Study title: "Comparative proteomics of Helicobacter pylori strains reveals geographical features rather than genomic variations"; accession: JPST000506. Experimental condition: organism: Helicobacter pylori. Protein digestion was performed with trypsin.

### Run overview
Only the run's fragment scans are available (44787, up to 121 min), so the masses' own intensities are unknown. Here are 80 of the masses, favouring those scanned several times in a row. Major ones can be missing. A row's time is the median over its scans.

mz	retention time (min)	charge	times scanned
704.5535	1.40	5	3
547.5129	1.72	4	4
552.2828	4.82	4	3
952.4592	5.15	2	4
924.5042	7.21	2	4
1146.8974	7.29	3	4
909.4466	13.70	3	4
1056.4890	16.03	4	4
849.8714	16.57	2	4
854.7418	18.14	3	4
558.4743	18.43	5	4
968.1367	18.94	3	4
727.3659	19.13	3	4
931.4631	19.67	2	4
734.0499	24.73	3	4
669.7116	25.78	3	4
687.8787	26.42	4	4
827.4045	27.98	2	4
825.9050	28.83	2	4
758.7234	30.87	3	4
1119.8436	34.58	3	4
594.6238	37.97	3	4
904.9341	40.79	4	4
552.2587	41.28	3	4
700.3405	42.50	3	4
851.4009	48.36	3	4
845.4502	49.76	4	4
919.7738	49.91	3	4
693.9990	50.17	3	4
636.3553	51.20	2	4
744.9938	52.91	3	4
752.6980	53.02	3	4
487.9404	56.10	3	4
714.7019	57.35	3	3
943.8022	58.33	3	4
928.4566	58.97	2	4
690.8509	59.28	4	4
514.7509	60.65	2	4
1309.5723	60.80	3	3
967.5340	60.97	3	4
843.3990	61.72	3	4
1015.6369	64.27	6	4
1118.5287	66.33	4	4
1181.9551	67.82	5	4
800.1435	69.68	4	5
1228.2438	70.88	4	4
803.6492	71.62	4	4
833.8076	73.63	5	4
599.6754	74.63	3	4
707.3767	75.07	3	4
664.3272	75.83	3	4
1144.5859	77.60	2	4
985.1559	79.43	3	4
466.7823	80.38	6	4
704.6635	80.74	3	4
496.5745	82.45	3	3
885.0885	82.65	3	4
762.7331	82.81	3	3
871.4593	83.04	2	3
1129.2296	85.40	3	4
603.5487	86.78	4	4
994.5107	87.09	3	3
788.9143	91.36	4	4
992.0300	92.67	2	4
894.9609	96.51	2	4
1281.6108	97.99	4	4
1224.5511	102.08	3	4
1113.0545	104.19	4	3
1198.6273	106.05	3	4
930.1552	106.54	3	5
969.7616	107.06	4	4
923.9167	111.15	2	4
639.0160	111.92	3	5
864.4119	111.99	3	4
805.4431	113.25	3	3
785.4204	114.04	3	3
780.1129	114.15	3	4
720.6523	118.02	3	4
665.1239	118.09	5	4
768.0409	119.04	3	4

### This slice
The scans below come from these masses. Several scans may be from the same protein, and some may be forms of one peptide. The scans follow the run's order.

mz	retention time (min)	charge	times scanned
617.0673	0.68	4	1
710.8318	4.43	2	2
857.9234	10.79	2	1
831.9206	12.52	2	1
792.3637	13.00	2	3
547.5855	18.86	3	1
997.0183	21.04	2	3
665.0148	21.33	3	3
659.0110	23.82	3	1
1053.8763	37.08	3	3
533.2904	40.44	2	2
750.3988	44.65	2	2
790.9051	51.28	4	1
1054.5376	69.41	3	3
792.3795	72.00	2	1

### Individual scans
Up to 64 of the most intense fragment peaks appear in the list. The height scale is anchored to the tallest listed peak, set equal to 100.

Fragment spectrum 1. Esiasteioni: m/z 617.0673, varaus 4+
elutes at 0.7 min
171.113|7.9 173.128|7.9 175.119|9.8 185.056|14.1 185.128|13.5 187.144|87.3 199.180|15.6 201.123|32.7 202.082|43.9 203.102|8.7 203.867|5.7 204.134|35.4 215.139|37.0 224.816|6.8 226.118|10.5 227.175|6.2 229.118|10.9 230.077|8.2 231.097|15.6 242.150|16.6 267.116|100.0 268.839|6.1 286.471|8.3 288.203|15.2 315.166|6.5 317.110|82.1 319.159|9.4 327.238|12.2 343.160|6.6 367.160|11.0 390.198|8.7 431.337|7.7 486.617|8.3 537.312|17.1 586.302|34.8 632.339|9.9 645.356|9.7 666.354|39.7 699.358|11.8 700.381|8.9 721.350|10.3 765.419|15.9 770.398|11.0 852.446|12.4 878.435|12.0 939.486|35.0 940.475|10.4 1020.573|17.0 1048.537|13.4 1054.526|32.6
Labelled peaks: b2-NH3 185.056, b2 202.082, b3 317.110, int. NDL 343.160, y4 537.312, y5 666.354, y6 765.419, y7 852.446, y8 939.486, y9 1054.526
Potential peptides:
* SNDLIDKDNLIAVDSSVESFRK (90%)
From: Cag pathogenicity island protein (cagA, Q8KZI6) (or a close relative)

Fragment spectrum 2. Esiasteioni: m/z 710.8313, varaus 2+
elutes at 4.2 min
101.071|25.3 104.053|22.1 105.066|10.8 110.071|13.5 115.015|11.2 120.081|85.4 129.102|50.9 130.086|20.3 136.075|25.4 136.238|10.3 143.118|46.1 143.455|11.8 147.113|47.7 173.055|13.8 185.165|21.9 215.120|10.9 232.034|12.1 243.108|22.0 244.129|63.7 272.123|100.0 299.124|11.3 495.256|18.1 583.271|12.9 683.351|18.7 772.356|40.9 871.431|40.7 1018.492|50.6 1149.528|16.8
Labelled peaks: M immonium 104.053, F immonium 120.081, y1-H2O 129.102, y1-NH3 130.086, Y immonium 136.075, y1 147.113, b2 173.055, a3 244.129, b3 272.123, y4 495.256, y6 772.356, y7 871.431, y8 1018.492, y9 1149.528
Potential peptides:
* DGVMFVNYSNFK (99%)
From: a variant or close relative of Cag pathogenicity island protein (cagA, Q8KZI6)

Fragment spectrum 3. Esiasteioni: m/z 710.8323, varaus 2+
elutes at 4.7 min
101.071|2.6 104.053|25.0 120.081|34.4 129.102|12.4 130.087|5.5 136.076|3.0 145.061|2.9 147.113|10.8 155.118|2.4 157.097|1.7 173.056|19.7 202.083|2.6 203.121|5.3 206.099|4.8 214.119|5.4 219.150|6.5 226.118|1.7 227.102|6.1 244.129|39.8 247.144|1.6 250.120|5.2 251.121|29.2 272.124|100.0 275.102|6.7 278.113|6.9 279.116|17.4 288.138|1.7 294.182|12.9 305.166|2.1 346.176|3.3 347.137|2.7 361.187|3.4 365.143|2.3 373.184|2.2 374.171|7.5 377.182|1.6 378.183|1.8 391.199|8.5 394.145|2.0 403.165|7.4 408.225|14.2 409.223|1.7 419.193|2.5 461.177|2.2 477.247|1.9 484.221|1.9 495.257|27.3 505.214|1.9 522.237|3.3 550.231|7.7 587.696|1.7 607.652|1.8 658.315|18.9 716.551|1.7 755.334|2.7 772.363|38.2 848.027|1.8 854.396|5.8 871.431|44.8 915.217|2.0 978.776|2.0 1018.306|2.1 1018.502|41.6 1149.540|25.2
Same precursor as scan 2. Shared peaks include scan 2's b2, b3, y1, y4, y6, y7, y8 and y9.
Labelled peaks: M immonium 104.053, F immonium 120.081, y1-H2O 129.102, y1-NH3 130.087, Y immonium 136.076, a2 145.061, y1 147.113, int. GV 157.097, b2 173.056, int. SN 202.083, int. VN 214.119, int. FV-CO 219.150, a3 244.129, int. FV 247.144, int. NY-CO 250.120, int. MF-CO 251.121, b3 272.124, int. NY 278.113, int. MF 279.116, int. GVM 288.138, y2 294.182, int. NYS-H2O 347.137, int. FVN 361.187, int. NYS 365.143, int. VNY 377.182, int. VMF 378.183, y3-NH3 391.199, b4 403.165, y3 408.225, y4-H2O 477.247, y4 495.257, a5 522.237, b5 550.231, y5 658.315, y6-NH3 755.334, y6 772.363, y7 871.431, y8 1018.502, y9 1149.540
Potential peptides:
* DGVMFVNYSNFK (99%)
From: a variant or close relative of Cag pathogenicity island protein (cagA, Q8KZI6)

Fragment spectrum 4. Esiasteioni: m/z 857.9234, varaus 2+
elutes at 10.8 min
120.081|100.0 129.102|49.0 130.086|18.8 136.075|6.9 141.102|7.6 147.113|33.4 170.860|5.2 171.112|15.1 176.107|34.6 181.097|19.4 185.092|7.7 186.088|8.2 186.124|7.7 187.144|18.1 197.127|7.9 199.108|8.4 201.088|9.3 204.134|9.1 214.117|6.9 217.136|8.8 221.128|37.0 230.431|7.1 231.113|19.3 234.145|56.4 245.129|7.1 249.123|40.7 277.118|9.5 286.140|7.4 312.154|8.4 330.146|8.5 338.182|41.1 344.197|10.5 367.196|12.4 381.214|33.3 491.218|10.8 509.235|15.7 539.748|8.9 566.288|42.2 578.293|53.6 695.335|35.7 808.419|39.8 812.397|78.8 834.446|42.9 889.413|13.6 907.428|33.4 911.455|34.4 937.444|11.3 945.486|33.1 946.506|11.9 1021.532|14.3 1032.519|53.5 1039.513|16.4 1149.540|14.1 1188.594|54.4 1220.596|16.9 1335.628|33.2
Labelled peaks: F immonium 120.081, y1-H2O 129.102, y1-NH3 130.086, y1 147.113, b2 171.112, int. AN 186.088, int. EA 201.088, y2 234.145, int. SHL 338.182, y3 381.214, b6-H2O 509.235, y5 566.288, y6 695.335, y7 808.419, b10-H2O 889.413, b10 907.428, y8 945.486, y9 1032.519, b12 1149.540, y11 1188.594, b13 1220.596
Potential peptides:
* GLGTTN(-nh3)GVSHLEANFSK (65%)
* something unlisted (35%)
From: a variant or close relative of Cag pathogenicity island protein (cagA, Q8KZI6), if the peptide is right

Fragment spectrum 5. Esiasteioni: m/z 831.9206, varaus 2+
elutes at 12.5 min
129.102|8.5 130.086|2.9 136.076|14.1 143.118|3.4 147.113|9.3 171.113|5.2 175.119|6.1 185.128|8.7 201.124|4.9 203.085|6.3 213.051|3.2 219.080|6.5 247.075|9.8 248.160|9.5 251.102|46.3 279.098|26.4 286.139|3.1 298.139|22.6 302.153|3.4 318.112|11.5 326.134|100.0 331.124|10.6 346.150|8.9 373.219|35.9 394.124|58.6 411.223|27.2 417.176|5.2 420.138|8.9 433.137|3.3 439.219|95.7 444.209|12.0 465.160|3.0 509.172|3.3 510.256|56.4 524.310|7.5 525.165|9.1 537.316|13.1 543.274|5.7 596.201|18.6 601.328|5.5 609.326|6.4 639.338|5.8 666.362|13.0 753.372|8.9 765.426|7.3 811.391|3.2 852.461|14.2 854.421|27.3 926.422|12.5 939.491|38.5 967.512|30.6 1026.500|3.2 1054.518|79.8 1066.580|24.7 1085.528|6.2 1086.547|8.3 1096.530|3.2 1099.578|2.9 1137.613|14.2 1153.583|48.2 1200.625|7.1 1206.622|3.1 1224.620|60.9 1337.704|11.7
Compared with scan 1, this peptide measures about 802.41 Da lighter. Shared peaks include that scan's y4, y5, y6, y7, y8 and y9.
Labelled peaks: y1-H2O 129.102, y1-NH3 130.086, int. AV-CO 143.118, y1 147.113, int. AV 171.113, int. IA 185.128, b2 213.051, int. AVD 286.139, a3 298.139, b3 326.134, a4 411.223, b4 439.219, b5 510.256, y4 537.316, b6 609.326, y5 666.362, y6 765.426, b8 811.391, y7 852.461, y8 939.491, y9 1054.518, y10 1153.583, y11-H2O 1206.622, y11 1224.620, y12 1337.704
Potential peptides:
* DN(-nh3)LIAVDSSVESFRK (70%)
* something unlisted (30%)
From: Cag pathogenicity island protein (cagA, Q8KZI6), if the peptide is right

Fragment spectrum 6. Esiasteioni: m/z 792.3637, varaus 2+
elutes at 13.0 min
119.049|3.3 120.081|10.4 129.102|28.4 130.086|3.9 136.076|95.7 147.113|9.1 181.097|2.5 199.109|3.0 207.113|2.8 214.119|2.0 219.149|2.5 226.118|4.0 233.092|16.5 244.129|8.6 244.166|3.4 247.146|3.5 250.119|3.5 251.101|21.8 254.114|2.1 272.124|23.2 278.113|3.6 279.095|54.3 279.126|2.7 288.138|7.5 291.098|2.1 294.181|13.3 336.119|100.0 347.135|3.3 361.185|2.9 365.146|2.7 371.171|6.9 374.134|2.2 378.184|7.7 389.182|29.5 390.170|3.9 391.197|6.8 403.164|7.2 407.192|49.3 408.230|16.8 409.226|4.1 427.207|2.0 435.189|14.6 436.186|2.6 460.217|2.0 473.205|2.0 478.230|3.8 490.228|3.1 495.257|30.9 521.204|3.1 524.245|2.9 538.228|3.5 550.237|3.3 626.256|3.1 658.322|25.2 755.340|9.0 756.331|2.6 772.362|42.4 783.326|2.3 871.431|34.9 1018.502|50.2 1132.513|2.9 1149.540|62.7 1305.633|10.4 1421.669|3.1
Compared with scan 3, this peptide measures about 163.06 Da heavier. Recurring here: scan 3's y1, y2, y4, y5, y6, y7, y8 and y9. Moved by the same mass: scan 3's b2 to 336.119 (b3 here), b3 to 435.189 (b4 here).
Labelled peaks: F immonium 120.081, y1-H2O 129.102, y1-NH3 130.086, Y immonium 136.076, y1 147.113, int. VN 214.119, int. FV-CO 219.149, int. FV 247.146, int. NY-CO 250.119, a2 251.101, int. DGV 272.124, int. NY 278.113, b2 279.095, int. GVM 288.138, y2 294.181, b3 336.119, int. NYS-H2O 347.135, int. FVN 361.185, int. NYS 365.146, int. VMF 378.184, y3-NH3 391.197, int. DGVM 403.164, a4 407.192, b4 435.189, y4-NH3 478.230, y4 495.257, y5 658.322, y6-NH3 755.340, y6 772.362, y7 871.431, y8 1018.502, y9-NH3 1132.513, y9 1149.540, y11 1305.633
Potential peptides:
* YDGVMFVNYSNFK (99%)
From: a variant or close relative of Cag pathogenicity island protein (cagA, Q8KZI6)

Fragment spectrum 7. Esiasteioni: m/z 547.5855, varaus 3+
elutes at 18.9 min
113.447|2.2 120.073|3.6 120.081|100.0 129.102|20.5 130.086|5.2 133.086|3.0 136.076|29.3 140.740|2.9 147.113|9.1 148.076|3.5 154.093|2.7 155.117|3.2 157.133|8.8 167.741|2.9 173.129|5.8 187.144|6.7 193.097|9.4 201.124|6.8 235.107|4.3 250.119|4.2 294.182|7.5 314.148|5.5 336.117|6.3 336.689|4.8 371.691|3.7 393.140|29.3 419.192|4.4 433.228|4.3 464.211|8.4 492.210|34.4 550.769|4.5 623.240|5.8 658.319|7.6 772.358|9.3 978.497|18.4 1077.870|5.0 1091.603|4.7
Relative to scan 6, this peptide measures about 57.02 Da heavier. Recurring here: that scan's y1, y2, y5 and y6. Shifted by that mass: that scan's b2 to 336.117, b3 to 393.140, b4 to 492.210.
Labelled peaks: F immonium 120.081, y1-H2O 129.102, y1-NH3 130.086, Y immonium 136.076, y1 147.113, a1 193.097, y2 294.182, b2 336.117, b3 393.140, a4 464.211, b4 492.210, b5 623.240, y5 658.319, y6 772.358
Potential peptides:
* (cam)-YDGVMFVNYSNFK (70%)
* something unlisted (30%)
From: a variant or close relative of Cag pathogenicity island protein (cagA, Q8KZI6), if the peptide is right

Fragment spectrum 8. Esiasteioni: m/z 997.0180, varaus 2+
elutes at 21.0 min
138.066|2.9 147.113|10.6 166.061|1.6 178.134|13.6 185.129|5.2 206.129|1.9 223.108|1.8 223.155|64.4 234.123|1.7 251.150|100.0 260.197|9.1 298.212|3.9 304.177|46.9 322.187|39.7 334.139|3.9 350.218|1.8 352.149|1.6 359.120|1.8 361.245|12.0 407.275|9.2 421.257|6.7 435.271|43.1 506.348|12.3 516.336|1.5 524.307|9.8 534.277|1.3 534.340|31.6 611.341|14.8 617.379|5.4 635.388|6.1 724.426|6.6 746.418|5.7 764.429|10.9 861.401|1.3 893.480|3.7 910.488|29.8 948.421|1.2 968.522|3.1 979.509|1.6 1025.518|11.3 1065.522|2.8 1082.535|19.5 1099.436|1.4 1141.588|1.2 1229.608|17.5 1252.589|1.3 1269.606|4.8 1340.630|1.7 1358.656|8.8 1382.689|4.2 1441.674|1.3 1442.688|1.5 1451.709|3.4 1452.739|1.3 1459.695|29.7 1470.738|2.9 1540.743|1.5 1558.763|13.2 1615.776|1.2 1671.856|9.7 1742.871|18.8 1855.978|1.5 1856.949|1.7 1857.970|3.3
Labelled peaks: y1 147.113, int. LA 185.129, a2 223.155, b2 251.150, y2 260.197, int. LAL 298.212, b3-H2O 304.177, b3 322.187, int. EFG 334.139, int. SYT 352.149, int. GN(deam)GE 359.120, y3 361.245, a4 407.275, b4 435.271, a5 506.348, y4 524.307, b5 534.340, y5 611.341, b6-H2O 617.379, b6 635.388, y6 724.426, b7-H2O 746.418, b7 764.429, b8-H2O 893.480, y8 910.488, b9 968.522, y9 1025.518, y10 1082.535, y11 1229.608, b12-NH3 1252.589, b12 1269.606, y12-H2O 1340.630, y12 1358.656, b13 1382.689, y13-H2O 1441.674, y13-H2O iso1 1442.688, b14-H2O 1451.709, y13 1459.695, y14-H2O 1540.743, y14 1558.763, b15-NH3 1615.776, y15 1671.856, y16 1742.871, y17 1855.978
Potential peptides:
* HLALVTEFGN(deam)GELSYTLK (99%)
From: a variant or close relative of Cag pathogenicity island protein (cagA, Q8KZI6)

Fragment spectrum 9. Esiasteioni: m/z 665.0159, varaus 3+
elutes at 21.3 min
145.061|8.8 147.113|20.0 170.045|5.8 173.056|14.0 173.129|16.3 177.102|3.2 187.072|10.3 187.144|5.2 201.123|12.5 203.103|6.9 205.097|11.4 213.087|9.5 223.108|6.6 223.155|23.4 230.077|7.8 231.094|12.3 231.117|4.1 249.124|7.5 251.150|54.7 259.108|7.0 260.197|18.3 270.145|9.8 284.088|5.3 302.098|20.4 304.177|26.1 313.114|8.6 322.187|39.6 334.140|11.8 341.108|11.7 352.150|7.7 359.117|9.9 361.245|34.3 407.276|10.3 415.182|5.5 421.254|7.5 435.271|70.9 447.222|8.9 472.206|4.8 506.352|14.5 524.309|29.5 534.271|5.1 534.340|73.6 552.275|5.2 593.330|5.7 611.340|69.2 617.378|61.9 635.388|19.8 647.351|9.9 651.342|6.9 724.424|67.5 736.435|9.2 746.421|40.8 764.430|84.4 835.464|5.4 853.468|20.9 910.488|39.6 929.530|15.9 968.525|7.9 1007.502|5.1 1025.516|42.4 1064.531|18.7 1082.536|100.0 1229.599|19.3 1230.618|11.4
The same neutral mass as scan 8, in a different charge state and at about the same time. Shared peaks include that scan's y3, y4, y5, y6, y8, y9, y10 and y11.
Labelled peaks: int. GN(deam)-CO 145.061, y1 147.113, int. GN(deam) 173.056, int. VT-CO 173.129, int. FG-CO 177.102, int. GE 187.072, int. VT 201.123, int. FG 205.097, a2 223.155, int. GN(deam)G 230.077, b2 251.150, y2 260.197, int. N(deam)GE-H2O 284.088, int. N(deam)GE 302.098, b3-H2O 304.177, b3 322.187, int. EFG 334.140, int. SYT 352.150, int. GN(deam)GE 359.117, y3 361.245, a4 407.276, int. N(deam)GEL 415.182, b4 435.271, y4 524.309, b5 534.340, y5-H2O 593.330, y5 611.340, b6-H2O 617.378, b6 635.388, y6 724.424, a7 736.435, b7-H2O 746.421, b7 764.430, y7-H2O 835.464, y7 853.468, y8 910.488, b9 968.525, y9-H2O 1007.502, y9 1025.516, y10-H2O 1064.531, y10 1082.536, y11 1229.599
Potential peptides:
* HLALVTEFGN(deam)GELSYTLK (99%)
From: a variant or close relative of Cag pathogenicity island protein (cagA, Q8KZI6)

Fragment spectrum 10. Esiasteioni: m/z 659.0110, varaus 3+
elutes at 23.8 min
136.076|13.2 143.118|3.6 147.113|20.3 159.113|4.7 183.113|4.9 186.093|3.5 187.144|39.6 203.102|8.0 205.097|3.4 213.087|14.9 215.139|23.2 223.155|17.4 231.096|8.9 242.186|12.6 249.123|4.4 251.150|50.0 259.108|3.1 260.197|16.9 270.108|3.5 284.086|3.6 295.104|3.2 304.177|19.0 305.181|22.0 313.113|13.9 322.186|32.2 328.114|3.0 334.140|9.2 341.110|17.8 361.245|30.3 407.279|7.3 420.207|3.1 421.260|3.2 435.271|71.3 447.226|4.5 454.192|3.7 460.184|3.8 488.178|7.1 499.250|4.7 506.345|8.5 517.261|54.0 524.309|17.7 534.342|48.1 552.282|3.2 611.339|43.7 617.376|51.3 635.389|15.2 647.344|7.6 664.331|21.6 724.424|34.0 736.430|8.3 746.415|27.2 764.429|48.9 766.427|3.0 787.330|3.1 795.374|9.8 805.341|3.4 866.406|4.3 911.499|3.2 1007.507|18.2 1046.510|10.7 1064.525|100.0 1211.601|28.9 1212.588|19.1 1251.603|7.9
Against scan 8, the neutral mass is about 18.01 Da lighter. The peaks in common include scan 8's b6, b7, y1, y2, y3, y4, y5 and y6. Shifted by that mass: scan 8's b12 to 1251.603, y9 to 1007.507, y10 to 1064.525, y11 to 1211.601.
Labelled peaks: Y immonium 136.076, y1 147.113, int. TL-CO 187.144, int. TE-CO 203.102, int. FG 205.097, int. TE-H2O 213.087, int. TL 215.139, a2 223.155, int. TE 231.096, y2-H2O 242.186, b2 251.150, y2 260.197, int. N(-nh3)GE 284.086, b3-H2O 304.177, b3 322.186, int. EFG 334.140, int. GN(-nh3)GE 341.110, y3 361.245, a4 407.279, b4 435.271, a5 506.345, y4 524.309, b5 534.342, y5 611.339, b6-H2O 617.376, b6 635.389, y6 724.424, b7-H2O 746.415, b7 764.429, b8 911.499, y9 1007.507, y10-H2O 1046.510, y10 1064.525, y11 1211.601, b12 1251.603
Potential peptides:
* HLALVTEFGN(-nh3)GELSYTLK (70%)
* something unlisted (30%)
From: a variant or close relative of Cag pathogenicity island protein (cagA, Q8KZI6), if the peptide is right

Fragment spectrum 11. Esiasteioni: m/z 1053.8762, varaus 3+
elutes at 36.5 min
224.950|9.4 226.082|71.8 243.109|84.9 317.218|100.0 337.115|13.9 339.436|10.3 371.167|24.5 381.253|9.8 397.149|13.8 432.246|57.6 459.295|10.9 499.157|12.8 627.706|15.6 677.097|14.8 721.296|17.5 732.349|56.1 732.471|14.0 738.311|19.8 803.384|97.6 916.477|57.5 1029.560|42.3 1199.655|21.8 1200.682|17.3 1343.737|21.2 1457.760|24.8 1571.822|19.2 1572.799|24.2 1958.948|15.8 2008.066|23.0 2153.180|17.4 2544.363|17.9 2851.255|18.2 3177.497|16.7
Labelled peaks: b2-NH3 226.082, b2 243.109, y3 317.218, b3 371.167, y4 432.246, y7 732.349, b7-NH3 738.311, y8 803.384, y9 916.477, y10 1029.560, y12 1199.655, y14 1343.737, y15 1457.760, y16 1571.822
Potential peptides:
* NQQGNNVATLINAHLNNGSGLIIAGNEDGIK (45%)
* NQQGNNVATIINAHLNNGSGLIIAGNEDGIK (45%)
Leucine and isoleucine cannot be told apart here.
From: a variant or close relative of Cag pathogenicity island protein (cagA, Q8KZI6)

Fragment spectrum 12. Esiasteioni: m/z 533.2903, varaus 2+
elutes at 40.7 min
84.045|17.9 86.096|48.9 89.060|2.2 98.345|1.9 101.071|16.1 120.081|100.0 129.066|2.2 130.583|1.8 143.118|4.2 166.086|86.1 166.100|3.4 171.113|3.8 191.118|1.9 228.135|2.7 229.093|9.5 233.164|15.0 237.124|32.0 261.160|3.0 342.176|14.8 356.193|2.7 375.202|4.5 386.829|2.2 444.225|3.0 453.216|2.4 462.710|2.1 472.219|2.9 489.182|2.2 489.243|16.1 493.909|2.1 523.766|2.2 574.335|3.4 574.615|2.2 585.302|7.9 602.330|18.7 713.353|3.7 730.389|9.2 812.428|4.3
Labelled peaks: Q-NH3 immonium 84.045, L/I immonium 86.096, Q immonium 101.071, F immonium 120.081, int. VA-CO 143.118, y1 166.086, int. VA 171.113, int. IN 228.135, int. NN 229.093, a2 233.164, y2 237.124, b2 261.160, int. INN 342.176, int. NLQ 356.193, b3 375.202, b4-NH3 472.219, b4 489.243, a5 574.335, b5-NH3 585.302, b5 602.330, b6 730.389, b7-NH3 812.428
Potential peptides:
* FINNLQVAF (50%)
* FINNIQVAF (50%)
Leucine and isoleucine cannot be told apart here.
From: Cag pathogenicity island protein (cagA, Q8KZI6)

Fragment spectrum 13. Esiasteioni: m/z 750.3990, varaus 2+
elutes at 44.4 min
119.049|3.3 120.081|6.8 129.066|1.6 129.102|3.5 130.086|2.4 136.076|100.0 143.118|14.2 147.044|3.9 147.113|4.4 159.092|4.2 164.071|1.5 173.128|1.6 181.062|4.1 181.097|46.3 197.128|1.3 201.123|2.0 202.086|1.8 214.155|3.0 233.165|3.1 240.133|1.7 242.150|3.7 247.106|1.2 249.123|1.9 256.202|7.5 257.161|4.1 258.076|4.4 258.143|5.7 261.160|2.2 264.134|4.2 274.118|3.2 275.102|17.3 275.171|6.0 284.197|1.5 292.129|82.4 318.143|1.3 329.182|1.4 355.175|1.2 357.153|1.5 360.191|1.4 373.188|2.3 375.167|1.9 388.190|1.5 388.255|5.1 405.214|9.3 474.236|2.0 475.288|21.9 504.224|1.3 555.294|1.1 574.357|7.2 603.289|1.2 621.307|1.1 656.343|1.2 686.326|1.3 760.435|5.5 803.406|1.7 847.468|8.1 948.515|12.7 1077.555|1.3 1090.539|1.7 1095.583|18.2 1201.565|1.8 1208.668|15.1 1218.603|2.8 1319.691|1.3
Labelled peaks: F immonium 120.081, y1-H2O 129.102, y1-NH3 130.086, Y immonium 136.076, y1 147.113, W immonium 159.092, int. SL-CO 173.128, int. SL 201.123, int. QI-CO 214.155, int. IF-CO 233.165, int. QI 242.150, int. FT 249.123, y2-H2O 257.161, y2-NH3 258.143, int. IF 261.160, a2 264.134, b2-H2O 274.118, b2-NH3 275.102, y2 275.171, b2 292.129, int. SLQ 329.182, int. SWV-H2O 355.175, int. TSW-H2O 357.153, int. SWV 373.188, int. TSW 375.167, b3-NH3 388.190, y3 388.255, b3 405.214, int. TSWV 474.236, y4 475.288, y5 574.357, y6 760.435, y7 847.468, y8 948.515, y9 1095.583, y10 1208.668, y11-NH3 1319.691
Potential peptides:
* YQIFTSWVSLQK (99%)
From: Cag pathogenicity island protein (cagA, Q8KZI6)

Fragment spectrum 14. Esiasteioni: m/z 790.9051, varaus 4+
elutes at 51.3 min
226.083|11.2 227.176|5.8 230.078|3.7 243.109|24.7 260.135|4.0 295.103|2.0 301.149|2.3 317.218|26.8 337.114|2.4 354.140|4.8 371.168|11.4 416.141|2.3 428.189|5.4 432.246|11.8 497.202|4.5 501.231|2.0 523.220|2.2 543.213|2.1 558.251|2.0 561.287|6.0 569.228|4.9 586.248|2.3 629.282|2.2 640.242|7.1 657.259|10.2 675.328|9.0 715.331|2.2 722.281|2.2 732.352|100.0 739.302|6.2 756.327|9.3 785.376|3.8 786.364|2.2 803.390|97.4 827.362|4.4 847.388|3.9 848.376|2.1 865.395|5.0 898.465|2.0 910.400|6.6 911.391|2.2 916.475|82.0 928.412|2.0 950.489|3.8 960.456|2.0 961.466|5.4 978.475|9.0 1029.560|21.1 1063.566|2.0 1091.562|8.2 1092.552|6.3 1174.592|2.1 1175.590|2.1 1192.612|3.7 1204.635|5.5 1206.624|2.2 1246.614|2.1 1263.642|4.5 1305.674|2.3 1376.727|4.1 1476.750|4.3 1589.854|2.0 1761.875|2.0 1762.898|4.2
Labelled peaks: b2-H2O 226.083, int. LI 227.176, int. AGN 243.109, y3 317.218, b3-H2O 354.140, int. GNED 416.141, int. QQGN 428.189, y4 432.246, b5 543.213, y5 561.287, b6 657.259, y6 675.328, y7-NH3 715.331, y7 732.352, b7-NH3 739.302, b7 756.327, y8-H2O 785.376, y8-NH3 786.364, y8 803.390, b8 827.362, y9-H2O 898.465, b9-H2O 910.400, b9-NH3 911.391, y9 916.475, b9 928.412, y10 1029.560, b24-NH3++ 1206.624
Potential peptides:
* DQQGNNVATLINAHLNNGSGLIIAGNEDGIK (90%)
From: a variant or close relative of Cag pathogenicity island protein (cagA, Q8KZI6)

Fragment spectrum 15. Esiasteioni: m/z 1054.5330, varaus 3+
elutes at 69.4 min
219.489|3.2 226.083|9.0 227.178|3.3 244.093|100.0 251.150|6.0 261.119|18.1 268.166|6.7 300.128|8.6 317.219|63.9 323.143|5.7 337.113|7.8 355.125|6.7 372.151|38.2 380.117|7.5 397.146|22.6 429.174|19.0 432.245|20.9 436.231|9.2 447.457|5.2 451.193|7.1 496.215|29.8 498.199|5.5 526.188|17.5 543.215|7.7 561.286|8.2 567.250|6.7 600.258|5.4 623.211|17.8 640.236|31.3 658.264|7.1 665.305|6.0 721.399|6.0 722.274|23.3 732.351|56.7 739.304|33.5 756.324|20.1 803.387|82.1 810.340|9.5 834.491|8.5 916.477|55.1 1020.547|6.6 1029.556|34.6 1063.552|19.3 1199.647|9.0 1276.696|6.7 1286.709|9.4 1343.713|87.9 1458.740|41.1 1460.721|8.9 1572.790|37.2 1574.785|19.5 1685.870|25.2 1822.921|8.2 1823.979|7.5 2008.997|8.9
Relative to scan 14, this peptide measures about 0.99 Da heavier. Shared peaks include that scan's b7, y3, y4, y5, y7, y8, y9 and y10.
Labelled peaks: b2-H2O 226.083, b2 244.093, int. HL 251.150, int. QGN 300.128, y3 317.219, int. NAH 323.143, b3-NH3 355.125, b3 372.151, b4 429.174, y4 432.245, int. INAH 436.231, b5-NH3 526.188, b5 543.215, y5 561.286, b6-NH3 640.236, y7 732.351, b7-NH3 739.304, b7 756.324, y8 803.387, b8-NH3 810.340, y9 916.477, y10 1029.556, y14 1343.713, y15 1458.740, y16 1572.790, y17 1685.870, y18 1822.921
Potential peptides:
* DQQGNNVATLINAHLNN(deam)GSGLIIAGNEDGIK (95%)
From: a variant or close relative of Cag pathogenicity island protein (cagA, Q8KZI6)

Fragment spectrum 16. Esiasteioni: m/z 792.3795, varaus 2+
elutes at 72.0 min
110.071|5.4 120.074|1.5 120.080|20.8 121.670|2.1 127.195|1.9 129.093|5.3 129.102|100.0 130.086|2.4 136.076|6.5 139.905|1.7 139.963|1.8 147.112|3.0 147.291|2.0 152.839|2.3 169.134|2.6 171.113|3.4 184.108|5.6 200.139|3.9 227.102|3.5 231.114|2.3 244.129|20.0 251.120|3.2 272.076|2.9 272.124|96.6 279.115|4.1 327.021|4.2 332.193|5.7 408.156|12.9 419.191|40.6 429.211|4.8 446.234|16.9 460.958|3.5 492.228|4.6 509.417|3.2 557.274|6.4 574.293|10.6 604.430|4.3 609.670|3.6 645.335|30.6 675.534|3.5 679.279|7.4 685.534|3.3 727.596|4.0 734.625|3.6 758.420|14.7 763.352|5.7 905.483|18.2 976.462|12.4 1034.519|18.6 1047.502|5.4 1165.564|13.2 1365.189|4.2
Labelled peaks: F immonium 120.080, a1 129.102, y1-NH3 130.086, y1 147.112, y2-H2O 200.139, a2 244.129, int. FM-CO 251.120, b2 272.124, int. FM 279.115, y3 332.193, int. FME 408.156, b3 419.191, y4-NH3 429.211, y4 446.234, y5-NH3 557.274, y5 574.293, y6 645.335, b5 679.279, y7 758.420, y8 905.483, y9 1034.519, y10 1165.564
Potential peptides:
* (carb)-IDFMEFLAQNNAK (90%)
From: a variant or close relative of Cag pathogenicity island protein (cagA, Q8KZI6)

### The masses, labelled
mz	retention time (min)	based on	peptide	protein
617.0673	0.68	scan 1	SNDLIDKDNLIAVDSSVESFRK	cagA (or a close relative)
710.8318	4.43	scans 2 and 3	DGVMFVNYSNFK	a variant or close relative of cagA
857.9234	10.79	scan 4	GLGTTN(-nh3)GVSHLEANFSK (uncertain)	a variant or close relative of cagA, if the peptide is right
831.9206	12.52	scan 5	DN(-nh3)LIAVDSSVESFRK (uncertain)	cagA, if the peptide is right
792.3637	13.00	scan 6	YDGVMFVNYSNFK	a variant or close relative of cagA
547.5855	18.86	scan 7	(cam)-YDGVMFVNYSNFK (uncertain)	a variant or close relative of cagA, if the peptide is right
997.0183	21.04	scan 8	HLALVTEFGN(deam)GELSYTLK	a variant or close relative of cagA
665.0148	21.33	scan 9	HLALVTEFGN(deam)GELSYTLK	a variant or close relative of cagA
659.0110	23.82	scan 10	HLALVTEFGN(-nh3)GELSYTLK (uncertain)	a variant or close relative of cagA, if the peptide is right
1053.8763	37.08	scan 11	NQQGNNVATLINAHLNNGSGLIIAGNEDGIK (I or L uncertain)	a variant or close relative of cagA
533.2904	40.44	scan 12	FINNLQVAF (I or L uncertain)	cagA
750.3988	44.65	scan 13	YQIFTSWVSLQK	cagA
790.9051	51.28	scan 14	DQQGNNVATLINAHLNNGSGLIIAGNEDGIK	a variant or close relative of cagA
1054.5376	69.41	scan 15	DQQGNNVATLINAHLNN(deam)GSGLIIAGNEDGIK	a variant or close relative of cagA
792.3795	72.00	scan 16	(carb)-IDFMEFLAQNNAK	a variant or close relative of cagA

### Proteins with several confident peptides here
- Scans 1, 2, 3, 6, 8, 9, 11, 12, 13, 14, 15 and 16: 9 peptides of Cag pathogenicity island protein (cagA, Q8KZI6) or of its close relatives. Scans 4, 5, 7 and 10 may belong here too.